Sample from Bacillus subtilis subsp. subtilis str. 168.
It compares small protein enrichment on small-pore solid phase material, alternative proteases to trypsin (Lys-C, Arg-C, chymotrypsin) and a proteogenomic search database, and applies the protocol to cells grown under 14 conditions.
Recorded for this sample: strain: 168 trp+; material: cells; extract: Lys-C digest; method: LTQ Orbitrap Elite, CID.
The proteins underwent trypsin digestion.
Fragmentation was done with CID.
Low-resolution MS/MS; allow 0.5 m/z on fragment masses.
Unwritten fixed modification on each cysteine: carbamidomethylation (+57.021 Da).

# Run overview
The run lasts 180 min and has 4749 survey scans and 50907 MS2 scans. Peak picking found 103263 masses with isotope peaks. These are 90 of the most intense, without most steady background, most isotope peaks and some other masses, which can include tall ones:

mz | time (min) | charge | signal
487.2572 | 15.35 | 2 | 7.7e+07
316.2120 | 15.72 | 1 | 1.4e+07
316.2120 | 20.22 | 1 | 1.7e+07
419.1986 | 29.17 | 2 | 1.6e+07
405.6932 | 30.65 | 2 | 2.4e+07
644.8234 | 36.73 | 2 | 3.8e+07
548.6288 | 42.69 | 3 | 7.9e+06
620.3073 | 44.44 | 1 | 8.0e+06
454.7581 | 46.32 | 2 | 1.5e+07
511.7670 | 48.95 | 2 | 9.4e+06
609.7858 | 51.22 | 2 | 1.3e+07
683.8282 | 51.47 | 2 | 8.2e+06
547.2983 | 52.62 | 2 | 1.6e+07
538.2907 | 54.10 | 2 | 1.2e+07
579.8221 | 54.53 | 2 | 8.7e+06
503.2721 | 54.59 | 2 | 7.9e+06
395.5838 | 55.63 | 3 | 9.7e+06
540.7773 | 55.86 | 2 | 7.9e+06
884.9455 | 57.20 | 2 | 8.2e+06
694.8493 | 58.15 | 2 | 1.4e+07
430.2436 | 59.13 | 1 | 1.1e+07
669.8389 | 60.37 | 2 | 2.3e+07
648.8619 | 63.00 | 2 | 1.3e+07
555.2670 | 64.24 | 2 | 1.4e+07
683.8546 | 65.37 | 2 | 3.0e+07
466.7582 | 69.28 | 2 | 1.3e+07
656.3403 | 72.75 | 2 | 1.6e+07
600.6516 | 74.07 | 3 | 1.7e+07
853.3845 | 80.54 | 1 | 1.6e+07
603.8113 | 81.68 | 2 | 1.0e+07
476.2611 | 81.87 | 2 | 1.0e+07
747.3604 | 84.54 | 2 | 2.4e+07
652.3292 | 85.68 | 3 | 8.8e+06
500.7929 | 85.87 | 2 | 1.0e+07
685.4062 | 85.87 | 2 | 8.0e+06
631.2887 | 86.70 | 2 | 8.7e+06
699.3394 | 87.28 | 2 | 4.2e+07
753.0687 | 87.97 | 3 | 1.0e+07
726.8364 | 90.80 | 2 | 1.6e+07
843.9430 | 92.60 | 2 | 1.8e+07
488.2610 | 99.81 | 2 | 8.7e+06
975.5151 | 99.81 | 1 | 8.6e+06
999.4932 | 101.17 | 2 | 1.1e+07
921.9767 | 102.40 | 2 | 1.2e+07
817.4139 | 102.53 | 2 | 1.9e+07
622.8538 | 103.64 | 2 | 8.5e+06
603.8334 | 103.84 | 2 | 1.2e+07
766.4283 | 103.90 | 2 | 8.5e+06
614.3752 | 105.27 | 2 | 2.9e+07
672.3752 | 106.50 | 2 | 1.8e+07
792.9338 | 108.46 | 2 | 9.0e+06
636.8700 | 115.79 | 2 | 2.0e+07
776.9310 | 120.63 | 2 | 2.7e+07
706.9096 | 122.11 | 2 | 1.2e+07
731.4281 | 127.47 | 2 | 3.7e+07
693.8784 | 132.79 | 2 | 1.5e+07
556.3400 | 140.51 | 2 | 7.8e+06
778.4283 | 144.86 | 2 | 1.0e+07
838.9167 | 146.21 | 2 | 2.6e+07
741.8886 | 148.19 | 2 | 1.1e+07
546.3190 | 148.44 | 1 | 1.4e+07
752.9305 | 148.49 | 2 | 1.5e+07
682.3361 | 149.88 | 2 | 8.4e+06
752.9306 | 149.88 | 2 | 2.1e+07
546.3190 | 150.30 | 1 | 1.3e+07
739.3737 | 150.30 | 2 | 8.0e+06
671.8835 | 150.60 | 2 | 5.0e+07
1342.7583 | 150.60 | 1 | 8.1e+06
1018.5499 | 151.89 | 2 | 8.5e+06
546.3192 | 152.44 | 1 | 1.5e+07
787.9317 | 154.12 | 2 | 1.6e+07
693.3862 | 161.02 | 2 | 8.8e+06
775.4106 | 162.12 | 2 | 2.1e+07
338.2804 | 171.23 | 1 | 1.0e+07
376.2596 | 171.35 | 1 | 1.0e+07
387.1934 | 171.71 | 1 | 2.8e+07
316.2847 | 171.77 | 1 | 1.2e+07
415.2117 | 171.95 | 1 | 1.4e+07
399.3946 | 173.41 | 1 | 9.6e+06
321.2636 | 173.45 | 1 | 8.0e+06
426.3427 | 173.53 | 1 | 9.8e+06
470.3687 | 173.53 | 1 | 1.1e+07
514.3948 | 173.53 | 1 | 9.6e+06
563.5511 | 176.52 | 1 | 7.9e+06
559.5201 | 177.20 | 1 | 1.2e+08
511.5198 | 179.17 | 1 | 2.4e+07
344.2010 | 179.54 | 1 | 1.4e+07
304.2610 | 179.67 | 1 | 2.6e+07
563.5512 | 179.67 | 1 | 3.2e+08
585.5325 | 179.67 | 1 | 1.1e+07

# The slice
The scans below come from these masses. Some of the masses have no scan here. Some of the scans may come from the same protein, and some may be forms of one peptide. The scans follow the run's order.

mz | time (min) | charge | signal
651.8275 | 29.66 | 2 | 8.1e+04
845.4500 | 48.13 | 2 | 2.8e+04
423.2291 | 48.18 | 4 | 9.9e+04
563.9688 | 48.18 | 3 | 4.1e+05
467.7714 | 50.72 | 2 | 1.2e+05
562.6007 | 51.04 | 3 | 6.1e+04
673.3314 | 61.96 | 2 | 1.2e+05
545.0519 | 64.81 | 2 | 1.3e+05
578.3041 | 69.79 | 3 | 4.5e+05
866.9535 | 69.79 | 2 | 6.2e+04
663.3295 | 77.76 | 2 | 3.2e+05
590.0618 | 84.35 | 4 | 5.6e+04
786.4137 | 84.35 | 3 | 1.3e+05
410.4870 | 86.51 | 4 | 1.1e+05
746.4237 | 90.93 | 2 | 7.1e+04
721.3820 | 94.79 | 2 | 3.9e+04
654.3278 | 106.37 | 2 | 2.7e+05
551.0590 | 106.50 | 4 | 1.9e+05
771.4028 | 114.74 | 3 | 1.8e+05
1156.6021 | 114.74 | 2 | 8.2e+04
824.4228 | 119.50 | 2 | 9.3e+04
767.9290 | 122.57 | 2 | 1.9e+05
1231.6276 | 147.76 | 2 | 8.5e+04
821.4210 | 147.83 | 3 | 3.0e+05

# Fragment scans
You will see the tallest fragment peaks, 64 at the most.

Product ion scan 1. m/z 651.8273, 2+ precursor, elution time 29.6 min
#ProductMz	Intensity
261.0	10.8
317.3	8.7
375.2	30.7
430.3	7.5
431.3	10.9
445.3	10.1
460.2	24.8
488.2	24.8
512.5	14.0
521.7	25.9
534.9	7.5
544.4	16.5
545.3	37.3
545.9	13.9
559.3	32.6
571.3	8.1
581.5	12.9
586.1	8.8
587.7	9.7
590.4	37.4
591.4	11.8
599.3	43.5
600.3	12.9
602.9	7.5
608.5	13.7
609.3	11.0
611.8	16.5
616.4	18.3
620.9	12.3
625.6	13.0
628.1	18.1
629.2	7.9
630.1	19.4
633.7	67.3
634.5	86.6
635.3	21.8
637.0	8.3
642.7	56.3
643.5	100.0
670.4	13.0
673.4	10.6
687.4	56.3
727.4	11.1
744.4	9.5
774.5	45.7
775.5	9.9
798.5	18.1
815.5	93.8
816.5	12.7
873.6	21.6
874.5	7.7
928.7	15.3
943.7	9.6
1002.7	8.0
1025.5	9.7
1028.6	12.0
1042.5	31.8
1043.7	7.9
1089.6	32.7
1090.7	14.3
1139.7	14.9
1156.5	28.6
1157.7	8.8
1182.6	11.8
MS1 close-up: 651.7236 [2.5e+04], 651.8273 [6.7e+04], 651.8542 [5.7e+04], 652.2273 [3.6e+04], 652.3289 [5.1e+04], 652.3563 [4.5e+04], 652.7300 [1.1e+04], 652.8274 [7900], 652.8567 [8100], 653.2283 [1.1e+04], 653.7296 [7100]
Peptide: MENIQQNQGLK - 0.99
Interpreted peaks:
- 815.5: y7
- 642.7: precursor-H2O(2+)
- 687.4: y6
- 599.3: b5-NH3
- 559.3: y5
- 1042.5: y9
- 375.2: b3
- 1156.5: b10
- 460.2: a4
- 488.2: b4
- 616.4: b5
- 798.5: y7-NH3
- 928.7: y8
- 670.4: y6-NH3
- 600.3: b5-NH3 isotope
- 816.5: y7 isotope
- 727.4: b6-NH3
- 261.0: b2
- 445.3: y4
- 1025.5: b9-H2O
- 744.4: b6
- 317.3: y3
- 1043.7: y9 isotope

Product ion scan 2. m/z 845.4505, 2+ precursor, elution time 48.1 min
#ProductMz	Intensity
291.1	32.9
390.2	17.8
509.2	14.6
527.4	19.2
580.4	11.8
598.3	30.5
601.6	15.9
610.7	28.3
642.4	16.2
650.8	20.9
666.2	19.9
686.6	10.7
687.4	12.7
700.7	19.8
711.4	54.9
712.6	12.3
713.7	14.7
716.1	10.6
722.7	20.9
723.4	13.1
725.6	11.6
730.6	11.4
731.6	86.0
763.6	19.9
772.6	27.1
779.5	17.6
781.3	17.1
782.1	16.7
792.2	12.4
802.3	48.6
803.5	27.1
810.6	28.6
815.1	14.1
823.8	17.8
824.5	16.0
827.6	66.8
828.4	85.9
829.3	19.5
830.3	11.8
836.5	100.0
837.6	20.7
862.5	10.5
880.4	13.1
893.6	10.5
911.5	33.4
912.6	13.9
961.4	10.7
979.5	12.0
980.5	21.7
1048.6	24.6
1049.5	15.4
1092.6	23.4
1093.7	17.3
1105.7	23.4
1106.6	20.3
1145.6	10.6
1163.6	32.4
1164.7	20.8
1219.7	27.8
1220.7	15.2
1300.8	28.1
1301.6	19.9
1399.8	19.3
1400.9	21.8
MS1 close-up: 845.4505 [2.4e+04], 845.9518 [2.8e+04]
Peptide: VELENGHTVLAHVSGK - 0.99
Interpreted peaks:
- 836.5: precursor-H2O(2+)
- 731.6: y14(2+)
- 711.4: y7
- 911.5: y9
- 291.1: y3
- 1163.6: b11
- 598.3: y6
- 810.6: y8
- 1300.8: b12
- 1219.7: y12
- 772.6: b15(2+)
- 1048.6: y10
- 1092.6: b10
- 1105.7: y11
- 1164.7: b11 isotope
- 1106.6: y11 isotope
- 1399.8: b13
- 527.4: y5
- 390.2: y4
- 779.5: b7
- 1093.7: b10 isotope
- 642.4: b6
- 1049.5: y10 isotope
- 1220.7: y12 isotope
- 912.6: y9 isotope
- 880.4: b8
- 712.6: y7 isotope
- 979.5: b9
- 1145.6: b11-H2O
- 893.6: y9-H2O

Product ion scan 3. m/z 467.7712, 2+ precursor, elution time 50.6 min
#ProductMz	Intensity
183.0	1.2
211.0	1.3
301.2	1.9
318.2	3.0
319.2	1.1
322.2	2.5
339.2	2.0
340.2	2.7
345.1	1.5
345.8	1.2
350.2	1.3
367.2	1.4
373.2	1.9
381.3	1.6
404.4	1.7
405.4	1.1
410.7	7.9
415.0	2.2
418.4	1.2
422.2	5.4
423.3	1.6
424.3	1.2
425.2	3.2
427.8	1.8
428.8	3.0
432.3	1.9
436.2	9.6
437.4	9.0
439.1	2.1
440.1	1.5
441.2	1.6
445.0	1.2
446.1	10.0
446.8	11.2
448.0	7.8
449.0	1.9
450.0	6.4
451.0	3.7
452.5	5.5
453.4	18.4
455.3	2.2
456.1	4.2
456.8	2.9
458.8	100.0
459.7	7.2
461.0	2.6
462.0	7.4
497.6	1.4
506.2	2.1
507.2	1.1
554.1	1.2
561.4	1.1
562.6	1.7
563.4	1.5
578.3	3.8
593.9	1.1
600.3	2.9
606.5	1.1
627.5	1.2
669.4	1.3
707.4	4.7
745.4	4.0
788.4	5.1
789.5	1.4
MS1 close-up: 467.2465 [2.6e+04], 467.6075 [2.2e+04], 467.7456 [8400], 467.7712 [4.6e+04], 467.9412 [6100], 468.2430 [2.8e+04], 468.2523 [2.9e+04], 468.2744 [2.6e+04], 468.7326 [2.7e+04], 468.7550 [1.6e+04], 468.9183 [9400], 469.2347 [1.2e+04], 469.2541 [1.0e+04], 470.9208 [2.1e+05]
Peptide: no confident match

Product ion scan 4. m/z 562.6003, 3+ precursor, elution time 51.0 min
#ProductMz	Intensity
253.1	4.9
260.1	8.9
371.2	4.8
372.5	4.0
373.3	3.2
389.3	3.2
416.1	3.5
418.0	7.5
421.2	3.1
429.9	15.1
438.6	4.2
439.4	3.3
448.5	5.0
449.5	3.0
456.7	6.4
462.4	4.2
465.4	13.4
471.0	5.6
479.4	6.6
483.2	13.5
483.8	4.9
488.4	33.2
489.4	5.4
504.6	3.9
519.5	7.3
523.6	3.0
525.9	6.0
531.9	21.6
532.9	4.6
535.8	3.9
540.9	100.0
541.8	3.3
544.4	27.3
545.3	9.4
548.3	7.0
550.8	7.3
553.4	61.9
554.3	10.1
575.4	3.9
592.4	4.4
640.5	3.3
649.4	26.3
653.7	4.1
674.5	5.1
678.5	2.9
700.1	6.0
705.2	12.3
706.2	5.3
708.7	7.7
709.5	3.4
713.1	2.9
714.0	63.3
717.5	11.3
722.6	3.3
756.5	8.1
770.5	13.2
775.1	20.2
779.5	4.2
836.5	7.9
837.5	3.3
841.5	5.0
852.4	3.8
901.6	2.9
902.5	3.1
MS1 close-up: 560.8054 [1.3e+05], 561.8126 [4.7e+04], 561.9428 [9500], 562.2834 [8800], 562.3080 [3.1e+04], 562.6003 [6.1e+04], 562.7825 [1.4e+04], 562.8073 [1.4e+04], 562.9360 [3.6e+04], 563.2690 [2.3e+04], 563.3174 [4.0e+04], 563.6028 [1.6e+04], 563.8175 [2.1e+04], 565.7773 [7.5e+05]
Peptide: HDQGLWDRSSDELK - 0.99
Interpreted peaks:
- 714.0: b12(2+)
- 649.4: b11(2+)
- 775.1: y13(2+)
- 770.5: b13(2+)
- 705.2: b12-NH3(2+) or b12-H2O(2+)
- 717.5: y12(2+)
- 260.1: y2
- 253.1: b2
- 852.4: b7
- 678.5: y6

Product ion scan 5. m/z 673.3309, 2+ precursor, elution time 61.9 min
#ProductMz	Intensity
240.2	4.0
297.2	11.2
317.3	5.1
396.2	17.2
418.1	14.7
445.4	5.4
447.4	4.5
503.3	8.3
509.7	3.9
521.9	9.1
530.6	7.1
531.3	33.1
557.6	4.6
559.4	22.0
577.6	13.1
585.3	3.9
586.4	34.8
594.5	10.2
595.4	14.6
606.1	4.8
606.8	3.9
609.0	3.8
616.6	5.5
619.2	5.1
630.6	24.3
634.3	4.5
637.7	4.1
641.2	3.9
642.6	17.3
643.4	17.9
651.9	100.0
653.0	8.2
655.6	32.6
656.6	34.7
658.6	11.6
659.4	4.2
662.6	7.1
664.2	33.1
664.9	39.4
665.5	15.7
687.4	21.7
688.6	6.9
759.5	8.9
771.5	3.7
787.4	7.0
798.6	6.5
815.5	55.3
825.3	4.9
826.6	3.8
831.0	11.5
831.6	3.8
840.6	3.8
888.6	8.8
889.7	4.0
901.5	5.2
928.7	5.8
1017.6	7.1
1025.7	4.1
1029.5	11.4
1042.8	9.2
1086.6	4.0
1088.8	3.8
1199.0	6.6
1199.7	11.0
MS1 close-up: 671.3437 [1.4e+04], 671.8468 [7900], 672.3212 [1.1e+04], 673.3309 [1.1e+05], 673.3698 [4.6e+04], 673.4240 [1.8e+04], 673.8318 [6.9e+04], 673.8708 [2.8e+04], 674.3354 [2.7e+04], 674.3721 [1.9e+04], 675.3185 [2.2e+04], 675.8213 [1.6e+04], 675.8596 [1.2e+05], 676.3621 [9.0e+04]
Against scan 1, this peptide measures about 43.01 Da heavier. The peaks in common include scan 1's y3, y4, y5, y6, y7, y8 and y9. Moved by the same mass: that scan's b3 to 418.1, b4 to 531.3, b6 to 787.4, b10 to 1199.7.
Peptide: [Carbamyl]-MENIQQNQGLK - 0.90
Interpreted peaks:
- 815.5: y7
- 586.4: y10(2+)
- 531.3: b4
- 664.2: precursor-H2O(2+)
- 559.4: y5
- 687.4: y6
- 418.1: b3
- 577.6: y10-H2O(2+)
- 1029.5: b8
- 1199.7: b10
- 1042.8: y9
- 521.9: y9(2+)
- 503.3: a4
- 787.4: b6
- 688.6: y6 isotope
- 798.6: y7-NH3
- 928.7: y8
- 445.4: y4
- 901.5: b7
- 317.3: y3
- 1025.7: y9-NH3
- 1086.6: b9

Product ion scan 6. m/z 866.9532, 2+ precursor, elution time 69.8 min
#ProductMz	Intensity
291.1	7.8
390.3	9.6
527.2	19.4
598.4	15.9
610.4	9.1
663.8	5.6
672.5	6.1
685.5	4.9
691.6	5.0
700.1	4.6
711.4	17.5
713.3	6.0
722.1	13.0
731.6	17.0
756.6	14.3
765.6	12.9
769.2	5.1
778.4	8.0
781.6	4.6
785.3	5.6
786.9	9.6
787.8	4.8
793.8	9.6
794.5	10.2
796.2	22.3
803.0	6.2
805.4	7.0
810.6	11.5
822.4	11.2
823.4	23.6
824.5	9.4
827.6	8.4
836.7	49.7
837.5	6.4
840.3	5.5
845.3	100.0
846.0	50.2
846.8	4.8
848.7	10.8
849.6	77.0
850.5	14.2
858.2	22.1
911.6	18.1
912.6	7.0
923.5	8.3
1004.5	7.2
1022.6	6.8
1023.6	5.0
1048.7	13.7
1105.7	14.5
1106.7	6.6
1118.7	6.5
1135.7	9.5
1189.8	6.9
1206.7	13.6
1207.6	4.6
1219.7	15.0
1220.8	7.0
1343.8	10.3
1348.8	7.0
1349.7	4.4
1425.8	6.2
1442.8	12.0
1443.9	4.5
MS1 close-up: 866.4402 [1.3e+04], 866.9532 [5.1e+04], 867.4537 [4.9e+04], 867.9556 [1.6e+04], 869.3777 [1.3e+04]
Against scan 2, the neutral mass is about 43.01 Da heavier. The peaks in common include that scan's y6, y7, y8, y9, y10, y11, y12 and y14(2+). Moved by the same mass: that scan's b6 to 685.5, b7 to 822.4, b8 to 923.5, b9 to 1022.6, b10 to 1135.7.
Peptide: [Carbamyl]-VELENGHTVLAHVSGK - 0.85 or other - 0.15
Interpreted peaks:
- 796.2: y15(2+)
- 858.2: precursor-H2O(2+)
- 527.2: y5
- 911.6: y9
- 711.4: y7
- 731.6: y14(2+)
- 598.4: y6
- 1219.7: y12
- 1105.7: y11
- 1048.7: y10
- 1206.7: b11
- 722.1: b13(2+)
- 765.6: b14(2+)
- 1442.8: b13
- 810.6: y8
- 822.4: b7
- 1343.8: b12
- 786.9: y15-H2O(2+)
- 390.3: y4
- 1135.7: b10
- 610.4: b5-H2O or y12(2+)
- 923.5: b8
- 291.1: y3
- 1004.5: b9-H2O
- 805.4: b7-NH3
- 1348.8: y13
- 1220.8: y12 isotope
- 912.6: y9 isotope
- 1022.6: b9
- 1106.7: y11 isotope
- 1118.7: b10-NH3
- 1425.8: b13-NH3
- 672.5: b12(2+)
- 1023.6: b9 isotope
- 685.5: b6
- 1207.6: b11 isotope
- 1349.7: y13 isotope

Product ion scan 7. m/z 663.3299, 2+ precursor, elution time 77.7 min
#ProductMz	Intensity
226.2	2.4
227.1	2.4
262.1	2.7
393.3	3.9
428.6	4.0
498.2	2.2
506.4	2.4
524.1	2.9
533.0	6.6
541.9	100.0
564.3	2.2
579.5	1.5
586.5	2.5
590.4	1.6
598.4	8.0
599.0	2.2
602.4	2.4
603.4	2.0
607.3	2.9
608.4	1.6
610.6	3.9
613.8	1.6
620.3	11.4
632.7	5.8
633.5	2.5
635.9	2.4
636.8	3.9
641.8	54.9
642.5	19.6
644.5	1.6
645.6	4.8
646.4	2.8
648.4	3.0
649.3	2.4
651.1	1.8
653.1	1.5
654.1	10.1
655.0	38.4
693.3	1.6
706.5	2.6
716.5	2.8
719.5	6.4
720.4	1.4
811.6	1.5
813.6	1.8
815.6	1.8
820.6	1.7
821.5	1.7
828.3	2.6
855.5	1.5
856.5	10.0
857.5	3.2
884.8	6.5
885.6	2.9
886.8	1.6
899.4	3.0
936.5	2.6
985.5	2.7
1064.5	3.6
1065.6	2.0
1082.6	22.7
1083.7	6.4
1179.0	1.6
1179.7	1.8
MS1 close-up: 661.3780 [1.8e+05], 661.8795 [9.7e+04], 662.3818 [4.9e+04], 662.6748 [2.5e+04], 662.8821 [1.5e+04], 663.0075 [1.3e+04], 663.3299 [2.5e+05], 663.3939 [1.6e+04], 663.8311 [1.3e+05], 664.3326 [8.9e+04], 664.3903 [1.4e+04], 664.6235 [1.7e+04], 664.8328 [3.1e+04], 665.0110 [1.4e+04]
Peptide: [Carbamyl]-SLPEHVNLMDK - 0.80 or other - 0.20
Interpreted peaks:
- 541.9: y9(2+)
- 1082.6: y9
- 620.3: y5
- 654.1: precursor-H2O(2+)
- 856.5: y7
- 598.4: y10(2+)
- 719.5: y6
- 1083.7: y9 isotope
- 393.3: y3
- 857.5: y7 isotope
- 607.3: b5
- 262.1: y2
- 985.5: y8
- 706.5: b6
- 226.2: b2-H2O
- 506.4: y4
- 602.4: y5-H2O
- 720.4: y6 isotope

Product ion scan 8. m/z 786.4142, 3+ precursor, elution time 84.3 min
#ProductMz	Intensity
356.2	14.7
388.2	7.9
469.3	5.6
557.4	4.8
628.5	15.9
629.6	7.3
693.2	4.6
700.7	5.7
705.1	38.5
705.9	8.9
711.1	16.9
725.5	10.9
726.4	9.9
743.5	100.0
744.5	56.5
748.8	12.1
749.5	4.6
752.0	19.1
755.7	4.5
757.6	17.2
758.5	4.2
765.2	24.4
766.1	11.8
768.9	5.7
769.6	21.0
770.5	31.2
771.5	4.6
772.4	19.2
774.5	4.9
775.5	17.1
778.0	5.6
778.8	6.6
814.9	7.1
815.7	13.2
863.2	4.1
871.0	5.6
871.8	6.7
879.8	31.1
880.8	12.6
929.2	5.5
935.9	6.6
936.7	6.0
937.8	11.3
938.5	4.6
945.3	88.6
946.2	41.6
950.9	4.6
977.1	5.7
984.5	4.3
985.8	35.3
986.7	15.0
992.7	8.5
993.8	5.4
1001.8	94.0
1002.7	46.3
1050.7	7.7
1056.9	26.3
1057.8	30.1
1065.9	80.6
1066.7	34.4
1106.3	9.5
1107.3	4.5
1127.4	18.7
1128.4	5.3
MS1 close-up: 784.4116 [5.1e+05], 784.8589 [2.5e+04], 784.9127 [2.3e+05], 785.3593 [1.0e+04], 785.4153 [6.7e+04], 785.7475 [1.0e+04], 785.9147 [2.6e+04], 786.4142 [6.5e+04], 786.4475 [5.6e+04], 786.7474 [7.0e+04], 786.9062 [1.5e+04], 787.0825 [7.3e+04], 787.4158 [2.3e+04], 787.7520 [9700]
Peptide: NLQIMEDEQLIQRSRDLGAK - 0.99
Interpreted peaks:
- 1001.8: y17(2+)
- 945.3: y16(2+)
- 1065.9: y18(2+)
- 985.8: b16(2+)
- 879.8: y15(2+)
- 757.6: y13(2+)
- 356.2: b3
- 1106.3: b19(2+)
- 992.7: y17-H2O(2+)
- 388.2: y4
- 814.9: y14(2+)
- 469.3: b4
- 693.2: y12(2+)

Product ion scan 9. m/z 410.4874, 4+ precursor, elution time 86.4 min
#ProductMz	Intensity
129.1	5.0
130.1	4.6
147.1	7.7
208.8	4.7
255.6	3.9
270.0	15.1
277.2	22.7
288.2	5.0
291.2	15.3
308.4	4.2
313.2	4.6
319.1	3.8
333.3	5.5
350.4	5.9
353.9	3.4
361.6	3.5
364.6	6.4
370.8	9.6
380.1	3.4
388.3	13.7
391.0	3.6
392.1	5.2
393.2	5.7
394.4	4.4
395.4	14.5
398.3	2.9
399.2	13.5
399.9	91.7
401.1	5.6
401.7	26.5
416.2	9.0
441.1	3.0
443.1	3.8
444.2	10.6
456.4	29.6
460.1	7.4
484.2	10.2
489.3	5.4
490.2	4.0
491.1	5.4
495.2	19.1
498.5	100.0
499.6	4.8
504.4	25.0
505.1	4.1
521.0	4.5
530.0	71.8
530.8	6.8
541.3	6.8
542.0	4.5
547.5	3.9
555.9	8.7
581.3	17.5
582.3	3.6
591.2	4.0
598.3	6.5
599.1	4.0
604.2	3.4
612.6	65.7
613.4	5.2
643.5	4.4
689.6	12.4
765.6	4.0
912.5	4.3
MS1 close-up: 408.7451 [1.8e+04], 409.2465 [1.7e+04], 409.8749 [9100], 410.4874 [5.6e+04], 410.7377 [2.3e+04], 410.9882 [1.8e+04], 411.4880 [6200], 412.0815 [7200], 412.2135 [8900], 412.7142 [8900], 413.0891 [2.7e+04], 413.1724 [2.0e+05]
Peptide: [Carbamyl]-IRMHFIRILPGDK - 0.85 or other - 0.15
Interpreted peaks:
- 498.5: b12(3+)
- 399.9: y7(2+)
- 530.0: y9(2+)
- 612.6: b9(2+)
- 456.4: y8(2+)
- 495.2: y12(3+)
- 581.3: b4
- 291.2: b4(2+)
- 399.2: y4-NH3 or y10(3+)
- 689.6: b11(2+)
- 444.2: b3
- 416.2: y4
- 555.9: b8(2+)
- 147.1: y1
- 598.3: y10(2+)
- 313.2: b2
- 319.1: y3
- 582.3: b4 isotope
- 398.3: y4-H2O

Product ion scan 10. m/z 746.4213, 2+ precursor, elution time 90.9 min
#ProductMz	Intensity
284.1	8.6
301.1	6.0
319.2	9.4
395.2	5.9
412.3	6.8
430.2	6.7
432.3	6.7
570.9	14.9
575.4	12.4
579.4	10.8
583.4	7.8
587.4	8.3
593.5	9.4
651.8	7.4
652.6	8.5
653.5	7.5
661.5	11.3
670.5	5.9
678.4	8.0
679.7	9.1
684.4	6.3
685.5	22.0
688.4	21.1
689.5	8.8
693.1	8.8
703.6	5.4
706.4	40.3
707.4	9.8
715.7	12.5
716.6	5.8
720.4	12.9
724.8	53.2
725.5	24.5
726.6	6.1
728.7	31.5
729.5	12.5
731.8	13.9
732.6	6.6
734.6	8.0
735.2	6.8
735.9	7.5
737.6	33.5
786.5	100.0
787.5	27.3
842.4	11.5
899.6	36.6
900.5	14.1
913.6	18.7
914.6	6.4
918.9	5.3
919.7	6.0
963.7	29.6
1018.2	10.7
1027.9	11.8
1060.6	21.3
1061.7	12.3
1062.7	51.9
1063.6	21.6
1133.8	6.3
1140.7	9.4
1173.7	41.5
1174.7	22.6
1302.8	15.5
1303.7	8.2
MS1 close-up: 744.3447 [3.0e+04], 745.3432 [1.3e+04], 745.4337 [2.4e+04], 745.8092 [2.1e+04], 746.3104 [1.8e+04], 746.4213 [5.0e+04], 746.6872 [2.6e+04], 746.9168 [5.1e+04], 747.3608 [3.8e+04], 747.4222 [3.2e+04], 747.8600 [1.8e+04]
Peptide: GITSAYLPLSATAVK - 0.90
Interpreted peaks:
- 786.5: y8
- 1062.7: y10
- 706.4: b7
- 899.6: y9
- 737.6: precursor-H2O(2+)
- 787.5: y8 isotope
- 1063.6: y10 isotope
- 688.4: b7-H2O
- 900.5: y9 isotope
- 575.4: b6-H2O
- 661.5: y13(2+)
- 707.4: b7 isotope
- 593.5: b6
- 652.6: y13-H2O(2+)
- 678.4: a7
- 412.3: b5-H2O
- 430.2: b5
- 1133.8: y11

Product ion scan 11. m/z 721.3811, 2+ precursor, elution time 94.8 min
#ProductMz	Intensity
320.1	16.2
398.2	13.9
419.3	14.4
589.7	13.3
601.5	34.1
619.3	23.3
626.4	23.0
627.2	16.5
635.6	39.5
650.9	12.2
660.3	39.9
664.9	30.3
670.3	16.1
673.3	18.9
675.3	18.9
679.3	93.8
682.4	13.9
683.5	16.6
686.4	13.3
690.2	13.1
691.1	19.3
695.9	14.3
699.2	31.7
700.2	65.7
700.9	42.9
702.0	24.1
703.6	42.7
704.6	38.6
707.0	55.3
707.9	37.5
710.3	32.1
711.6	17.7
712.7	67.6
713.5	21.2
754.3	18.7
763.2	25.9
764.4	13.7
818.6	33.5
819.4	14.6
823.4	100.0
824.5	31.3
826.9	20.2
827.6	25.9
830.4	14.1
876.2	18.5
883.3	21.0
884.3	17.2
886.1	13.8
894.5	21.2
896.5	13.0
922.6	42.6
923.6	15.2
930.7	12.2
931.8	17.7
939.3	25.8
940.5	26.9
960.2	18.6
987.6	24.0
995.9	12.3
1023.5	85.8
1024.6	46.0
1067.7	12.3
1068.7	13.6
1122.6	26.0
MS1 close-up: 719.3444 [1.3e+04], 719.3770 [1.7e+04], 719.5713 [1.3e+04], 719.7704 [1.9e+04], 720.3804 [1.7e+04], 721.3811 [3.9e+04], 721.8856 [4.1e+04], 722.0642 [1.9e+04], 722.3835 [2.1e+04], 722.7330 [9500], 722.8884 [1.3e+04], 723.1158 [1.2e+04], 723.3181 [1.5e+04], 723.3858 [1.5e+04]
Peptide: TAFVTVYDVAEVK - 0.99
Interpreted peaks:
- 823.4: y7
- 1023.5: y9
- 712.7: precursor-H2O(2+)
- 1024.6: y9 isotope
- 922.6: y8
- 660.3: y6
- 635.6: y11(2+)
- 824.5: y7 isotope
- 1122.6: y10
- 619.3: b6
- 320.1: b3
- 923.6: y8 isotope
- 419.3: b4

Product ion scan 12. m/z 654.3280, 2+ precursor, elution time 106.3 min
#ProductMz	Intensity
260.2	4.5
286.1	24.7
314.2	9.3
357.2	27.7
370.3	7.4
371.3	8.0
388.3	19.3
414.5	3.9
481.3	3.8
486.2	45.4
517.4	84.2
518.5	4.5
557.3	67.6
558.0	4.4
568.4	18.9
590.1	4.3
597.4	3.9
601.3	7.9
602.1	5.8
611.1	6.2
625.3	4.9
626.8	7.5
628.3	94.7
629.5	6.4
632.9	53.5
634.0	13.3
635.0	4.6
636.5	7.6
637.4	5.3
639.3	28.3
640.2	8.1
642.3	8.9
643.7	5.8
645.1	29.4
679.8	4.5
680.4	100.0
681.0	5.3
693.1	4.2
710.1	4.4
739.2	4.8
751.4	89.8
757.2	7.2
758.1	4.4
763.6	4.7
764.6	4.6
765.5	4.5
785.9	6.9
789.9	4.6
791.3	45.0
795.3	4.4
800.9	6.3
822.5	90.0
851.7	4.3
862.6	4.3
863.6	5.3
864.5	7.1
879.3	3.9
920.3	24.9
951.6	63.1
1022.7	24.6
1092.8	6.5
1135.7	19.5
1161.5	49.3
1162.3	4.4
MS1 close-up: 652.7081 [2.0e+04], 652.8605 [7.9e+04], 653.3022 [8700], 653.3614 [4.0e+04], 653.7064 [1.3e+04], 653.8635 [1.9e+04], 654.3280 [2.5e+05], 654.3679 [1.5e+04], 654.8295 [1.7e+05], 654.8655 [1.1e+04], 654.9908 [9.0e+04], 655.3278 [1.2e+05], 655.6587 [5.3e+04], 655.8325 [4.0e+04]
Peptide: [Carbamyl]-ELAEAAYEQLK - 0.90
Interpreted peaks:
- 680.4: y5
- 628.3: b6
- 822.5: y7
- 751.4: y6
- 517.4: y4
- 557.3: b5
- 951.6: y8
- 1161.5: b10
- 486.2: b4
- 791.3: b7
- 357.2: b3
- 920.3: b8
- 286.1: b2
- 1022.7: y9
- 1135.7: y10
- 388.3: y3
- 568.4: y10(2+)
- 371.3: y3-NH3
- 370.3: y3-H2O
- 629.5: b6 isotope
- 518.5: y4 isotope
- 260.2: y2

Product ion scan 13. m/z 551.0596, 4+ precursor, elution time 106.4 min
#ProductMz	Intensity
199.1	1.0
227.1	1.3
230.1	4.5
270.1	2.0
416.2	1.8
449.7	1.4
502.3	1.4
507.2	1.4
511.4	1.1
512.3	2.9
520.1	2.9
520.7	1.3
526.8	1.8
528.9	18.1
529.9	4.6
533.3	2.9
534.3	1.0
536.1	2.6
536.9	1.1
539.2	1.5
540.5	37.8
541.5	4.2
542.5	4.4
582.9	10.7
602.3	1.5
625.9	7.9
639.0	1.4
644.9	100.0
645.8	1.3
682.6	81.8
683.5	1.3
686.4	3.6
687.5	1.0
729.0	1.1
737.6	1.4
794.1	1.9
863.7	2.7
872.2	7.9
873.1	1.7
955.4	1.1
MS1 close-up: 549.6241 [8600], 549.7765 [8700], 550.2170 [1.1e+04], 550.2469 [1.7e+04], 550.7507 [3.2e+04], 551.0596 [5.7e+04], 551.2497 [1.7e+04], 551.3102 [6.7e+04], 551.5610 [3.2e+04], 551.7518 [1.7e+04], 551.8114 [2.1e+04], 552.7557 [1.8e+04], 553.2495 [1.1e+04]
Peptide: not identified

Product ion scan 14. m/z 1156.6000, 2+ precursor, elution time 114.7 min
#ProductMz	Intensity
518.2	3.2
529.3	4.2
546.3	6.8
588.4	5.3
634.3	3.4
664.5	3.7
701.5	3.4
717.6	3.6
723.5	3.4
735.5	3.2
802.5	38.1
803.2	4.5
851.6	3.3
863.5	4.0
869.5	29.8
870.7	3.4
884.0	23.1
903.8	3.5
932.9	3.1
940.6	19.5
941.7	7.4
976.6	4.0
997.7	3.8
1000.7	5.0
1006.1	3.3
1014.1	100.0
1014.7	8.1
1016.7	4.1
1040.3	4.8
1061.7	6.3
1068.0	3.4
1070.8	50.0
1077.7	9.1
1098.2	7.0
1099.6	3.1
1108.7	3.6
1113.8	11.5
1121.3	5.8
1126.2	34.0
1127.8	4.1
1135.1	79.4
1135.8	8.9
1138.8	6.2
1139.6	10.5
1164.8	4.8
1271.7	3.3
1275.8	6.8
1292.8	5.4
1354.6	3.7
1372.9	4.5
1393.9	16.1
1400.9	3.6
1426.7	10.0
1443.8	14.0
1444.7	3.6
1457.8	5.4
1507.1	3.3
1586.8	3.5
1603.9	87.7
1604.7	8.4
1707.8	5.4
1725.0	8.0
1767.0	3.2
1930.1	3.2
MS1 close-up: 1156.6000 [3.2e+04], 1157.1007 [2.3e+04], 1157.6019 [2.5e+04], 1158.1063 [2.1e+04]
Peptide: [Carbamyl]-ELPYYPLTQSHAPAIQLAEK - 0.85 or other - 0.15
Interpreted peaks:
- 1014.1: y18(2+)
- 1603.9: y15
- 1070.8: y19(2+)
- 802.5: y15(2+)
- 869.5: y8
- 884.0: y16(2+)
- 940.6: y9
- 1393.9: y13
- 1443.8: b12
- 1426.7: b12-NH3
- 1077.7: y10
- 1725.0: b15
- 941.7: y9 isotope
- 546.3: b4
- 1275.8: y12-NH3
- 1292.8: y12
- 588.4: y5
- 1164.8: y11
- 1372.9: b11
- 529.3: b4-NH3
- 1354.6: b11-H2O
- 1444.7: b12 isotope
- 1586.8: y15-NH3
- 870.7: y8 isotope
- 701.5: y6
- 851.6: y8-H2O
- 1767.0: y16
- 1930.1: y17

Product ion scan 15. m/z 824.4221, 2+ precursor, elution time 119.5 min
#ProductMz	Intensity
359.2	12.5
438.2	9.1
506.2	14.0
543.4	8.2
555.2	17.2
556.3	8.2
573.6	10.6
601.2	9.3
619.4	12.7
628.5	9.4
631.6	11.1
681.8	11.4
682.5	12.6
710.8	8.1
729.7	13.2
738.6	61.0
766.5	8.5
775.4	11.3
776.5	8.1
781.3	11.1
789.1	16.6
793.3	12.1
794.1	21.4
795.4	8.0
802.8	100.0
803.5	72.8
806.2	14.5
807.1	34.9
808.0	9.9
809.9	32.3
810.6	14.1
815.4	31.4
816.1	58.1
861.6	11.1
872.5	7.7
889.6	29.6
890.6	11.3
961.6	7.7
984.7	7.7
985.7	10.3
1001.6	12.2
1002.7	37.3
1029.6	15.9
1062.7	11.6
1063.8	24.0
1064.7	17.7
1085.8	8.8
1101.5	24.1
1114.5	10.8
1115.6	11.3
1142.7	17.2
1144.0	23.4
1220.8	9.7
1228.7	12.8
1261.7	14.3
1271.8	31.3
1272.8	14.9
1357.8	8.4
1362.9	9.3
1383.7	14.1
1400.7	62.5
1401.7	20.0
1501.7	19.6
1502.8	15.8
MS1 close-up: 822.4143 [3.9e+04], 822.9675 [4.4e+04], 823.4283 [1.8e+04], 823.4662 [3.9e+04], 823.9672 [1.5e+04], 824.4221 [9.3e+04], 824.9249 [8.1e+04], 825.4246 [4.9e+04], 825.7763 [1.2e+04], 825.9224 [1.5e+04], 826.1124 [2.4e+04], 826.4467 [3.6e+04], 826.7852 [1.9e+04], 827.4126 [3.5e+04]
Peptide: [Carbamyl]-EITCVINRLEETK - 0.90
Interpreted peaks:
- 1400.7: b11
- 738.6: y12(2+)
- 1002.7: y8
- 815.4: precursor-H2O(2+)
- 1271.8: b10
- 889.6: y7
- 1401.7: b11 isotope
- 1142.7: b9
- 1029.6: b8
- 1272.8: b10 isotope
- 1261.7: y10
- 1383.7: b11-NH3
- 506.2: y4
- 619.4: y5
- 359.2: a3 or y3-H2O
- 1001.6: a8
- 890.6: y7 isotope
- 775.4: y6
- 631.6: y10(2+)
- 985.7: y8-NH3
- 628.5: b5-H2O
- 1362.9: y11
- 872.5: y7-NH3
- 984.7: y8-H2O

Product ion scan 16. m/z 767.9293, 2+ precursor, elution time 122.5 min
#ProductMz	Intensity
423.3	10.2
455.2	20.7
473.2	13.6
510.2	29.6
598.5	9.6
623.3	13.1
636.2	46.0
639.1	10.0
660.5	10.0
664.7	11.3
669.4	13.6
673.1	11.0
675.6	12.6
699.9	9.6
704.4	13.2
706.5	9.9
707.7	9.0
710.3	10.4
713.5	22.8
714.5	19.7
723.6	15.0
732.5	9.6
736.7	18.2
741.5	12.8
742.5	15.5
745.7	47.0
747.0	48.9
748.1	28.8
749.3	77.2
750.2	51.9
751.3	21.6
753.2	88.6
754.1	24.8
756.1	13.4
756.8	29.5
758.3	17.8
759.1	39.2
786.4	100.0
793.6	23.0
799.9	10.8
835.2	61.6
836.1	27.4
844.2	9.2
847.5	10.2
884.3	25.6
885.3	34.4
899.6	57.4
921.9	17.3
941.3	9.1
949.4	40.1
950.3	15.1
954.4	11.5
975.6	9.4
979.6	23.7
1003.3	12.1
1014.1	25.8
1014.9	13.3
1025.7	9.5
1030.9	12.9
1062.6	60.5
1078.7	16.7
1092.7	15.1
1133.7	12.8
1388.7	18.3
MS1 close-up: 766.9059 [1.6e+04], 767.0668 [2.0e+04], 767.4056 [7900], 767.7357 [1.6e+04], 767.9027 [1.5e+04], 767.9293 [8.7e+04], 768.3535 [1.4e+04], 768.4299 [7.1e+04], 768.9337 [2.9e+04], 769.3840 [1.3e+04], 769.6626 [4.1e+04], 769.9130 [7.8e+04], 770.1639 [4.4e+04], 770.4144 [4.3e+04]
Peptide: [Carbamyl]-GITSAYLPLSATAVK - 0.35 or other - 0.65
Interpreted peaks:
- 786.4: y8
- 749.3: b7
- 1062.6: y10
- 899.6: y9
- 636.2: b6
- 759.1: precursor-H2O(2+)
- 455.2: b5-H2O
- 1388.7: b14
- 473.2: b5
- 1133.7: y11

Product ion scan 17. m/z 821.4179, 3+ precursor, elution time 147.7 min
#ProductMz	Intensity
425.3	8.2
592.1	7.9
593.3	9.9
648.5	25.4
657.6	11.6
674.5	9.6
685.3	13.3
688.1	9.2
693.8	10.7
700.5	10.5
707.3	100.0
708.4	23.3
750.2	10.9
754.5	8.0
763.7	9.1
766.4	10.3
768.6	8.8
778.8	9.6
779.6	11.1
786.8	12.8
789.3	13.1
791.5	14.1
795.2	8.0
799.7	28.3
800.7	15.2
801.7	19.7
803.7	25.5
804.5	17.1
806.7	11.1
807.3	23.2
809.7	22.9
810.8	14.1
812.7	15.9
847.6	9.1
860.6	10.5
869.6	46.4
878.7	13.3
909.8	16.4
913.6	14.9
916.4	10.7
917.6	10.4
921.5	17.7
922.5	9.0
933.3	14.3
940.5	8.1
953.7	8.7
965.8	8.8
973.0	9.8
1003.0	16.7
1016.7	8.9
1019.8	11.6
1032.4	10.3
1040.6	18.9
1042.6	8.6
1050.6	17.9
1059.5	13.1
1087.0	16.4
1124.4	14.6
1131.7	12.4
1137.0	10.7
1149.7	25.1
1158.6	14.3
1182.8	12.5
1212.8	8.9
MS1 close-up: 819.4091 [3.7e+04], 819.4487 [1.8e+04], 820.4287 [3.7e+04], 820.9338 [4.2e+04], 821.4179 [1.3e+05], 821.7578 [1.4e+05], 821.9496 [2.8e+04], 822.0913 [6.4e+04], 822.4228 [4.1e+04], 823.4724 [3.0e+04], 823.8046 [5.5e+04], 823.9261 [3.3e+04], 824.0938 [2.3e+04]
Peptide: [Carbamyl]-AKDDVIEVEGTIVETLPNAMFK - 0.30 or other - 0.70
Interpreted peaks:
- 707.3: y6
- 869.6: b16-H2O(2+)
- 1149.7: y10
- 708.4: y6 isotope
- 1050.6: y9
- 921.5: y8
- 913.6: b8
- 1158.6: b21(2+)
- 685.3: b6
- 878.7: b16(2+)
- 1019.8: b19(2+)
- 657.6: b12(2+)
- 922.5: y8 isotope
- 1042.6: b9
- 425.3: y3
- 592.1: b11-H2O(2+)

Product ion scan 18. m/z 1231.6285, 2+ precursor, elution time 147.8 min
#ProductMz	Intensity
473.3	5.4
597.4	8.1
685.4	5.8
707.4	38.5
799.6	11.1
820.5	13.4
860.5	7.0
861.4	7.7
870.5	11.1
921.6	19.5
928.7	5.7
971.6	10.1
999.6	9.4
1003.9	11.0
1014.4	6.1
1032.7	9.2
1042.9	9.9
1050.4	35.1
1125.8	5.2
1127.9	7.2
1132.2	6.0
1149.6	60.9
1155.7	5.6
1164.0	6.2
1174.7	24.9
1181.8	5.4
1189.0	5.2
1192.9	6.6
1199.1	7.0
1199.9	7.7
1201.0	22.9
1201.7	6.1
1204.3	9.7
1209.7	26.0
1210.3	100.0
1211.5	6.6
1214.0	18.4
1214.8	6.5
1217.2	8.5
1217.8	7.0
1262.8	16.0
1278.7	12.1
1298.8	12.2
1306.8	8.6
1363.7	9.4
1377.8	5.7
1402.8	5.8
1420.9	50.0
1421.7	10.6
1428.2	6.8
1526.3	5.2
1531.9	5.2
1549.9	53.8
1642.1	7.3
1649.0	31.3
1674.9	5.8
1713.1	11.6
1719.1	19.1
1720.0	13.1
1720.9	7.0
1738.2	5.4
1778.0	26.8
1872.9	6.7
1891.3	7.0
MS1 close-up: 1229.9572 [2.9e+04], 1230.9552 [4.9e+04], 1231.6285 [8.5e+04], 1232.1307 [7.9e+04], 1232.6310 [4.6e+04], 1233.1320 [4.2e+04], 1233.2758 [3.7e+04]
Peptide: [Carbamyl]-AKDDVIEVEGTIVETLPNAMFK - 0.85 or other - 0.15
Interpreted peaks:
- 1149.6: y10
- 1549.9: y14
- 1420.9: y13
- 707.4: y6
- 1649.0: y15
- 1778.0: y16
- 1174.7: y21(2+)
- 921.6: y8
- 1262.8: y11
- 820.5: y7
- 1421.7: y13 isotope
- 1363.7: y12
- 1872.9: y17-H2O
- 685.4: b6
- 1402.8: y13-H2O
- 473.3: b4
- 1531.9: y14-H2O

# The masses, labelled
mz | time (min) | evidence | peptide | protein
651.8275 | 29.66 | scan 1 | MENIQQNQGLK | yhxA
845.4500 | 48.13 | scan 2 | VELENGHTVLAHVSGK | infA
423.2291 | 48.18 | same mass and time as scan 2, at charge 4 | VELENGHTVLAHVSGK | infA
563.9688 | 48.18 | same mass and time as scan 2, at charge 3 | VELENGHTVLAHVSGK | infA
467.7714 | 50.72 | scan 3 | unknown | -
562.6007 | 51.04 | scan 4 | HDQGLWDRSSDELK | ywhD
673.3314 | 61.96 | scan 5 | [Carbamyl]-MENIQQNQGLK | yhxA
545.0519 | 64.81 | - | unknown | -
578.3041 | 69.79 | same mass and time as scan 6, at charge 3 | [Carbamyl]-VELENGHTVLAHVSGK | infA
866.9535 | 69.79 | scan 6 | [Carbamyl]-VELENGHTVLAHVSGK | infA
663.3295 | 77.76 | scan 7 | [Carbamyl]-SLPEHVNLMDK (uncertain) | ywhD, if the peptide is right
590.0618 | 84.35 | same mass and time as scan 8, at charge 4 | NLQIMEDEQLIQRSRDLGAK | yhxA
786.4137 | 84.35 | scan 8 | NLQIMEDEQLIQRSRDLGAK | yhxA
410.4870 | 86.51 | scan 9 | [Carbamyl]-IRMHFIRILPGDK | infA
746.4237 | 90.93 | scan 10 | GITSAYLPLSATAVK | yhxA
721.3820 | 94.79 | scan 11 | TAFVTVYDVAEVK | ydeO
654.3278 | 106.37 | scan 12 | [Carbamyl]-ELAEAAYEQLK | yhxA
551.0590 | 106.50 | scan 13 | unknown | -
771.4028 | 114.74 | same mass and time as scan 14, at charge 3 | [Carbamyl]-ELPYYPLTQSHAPAIQLAEK | yhxA
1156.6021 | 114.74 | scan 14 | [Carbamyl]-ELPYYPLTQSHAPAIQLAEK | yhxA
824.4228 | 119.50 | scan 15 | [Carbamyl]-EITCVINRLEETK | ydeO
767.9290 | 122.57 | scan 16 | [Carbamyl]-GITSAYLPLSATAVK (only a guess) | yhxA, if the peptide is right
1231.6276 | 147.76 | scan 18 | [Carbamyl]-AKDDVIEVEGTIVETLPNAMFK | infA
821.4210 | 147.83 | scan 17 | [Carbamyl]-AKDDVIEVEGTIVETLPNAMFK (only a guess) | infA, if the peptide is right

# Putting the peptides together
- Scans 1, 5, 8, 10, 12 and 14: 5 peptides of Uncharacterized aminotransferase YhxA (yhxA, P33189). These scans cover residues 6-16, 72-102, 284-298 and 333-352 of its 450 residues. Scan 16 may belong here too.
- Scans 2, 6, 9 and 18: 3 peptides of Translation initiation factor IF-1 (infA, P20458). These scans cover residues 2-52 of its 72 residues. Scan 17 may belong here too.
- Scans 11 and 15: 2 peptides of UPF0750 membrane protein YdeO (ydeO, P96672). These scans cover residues 245-257 and 268-280 of its 290 residues.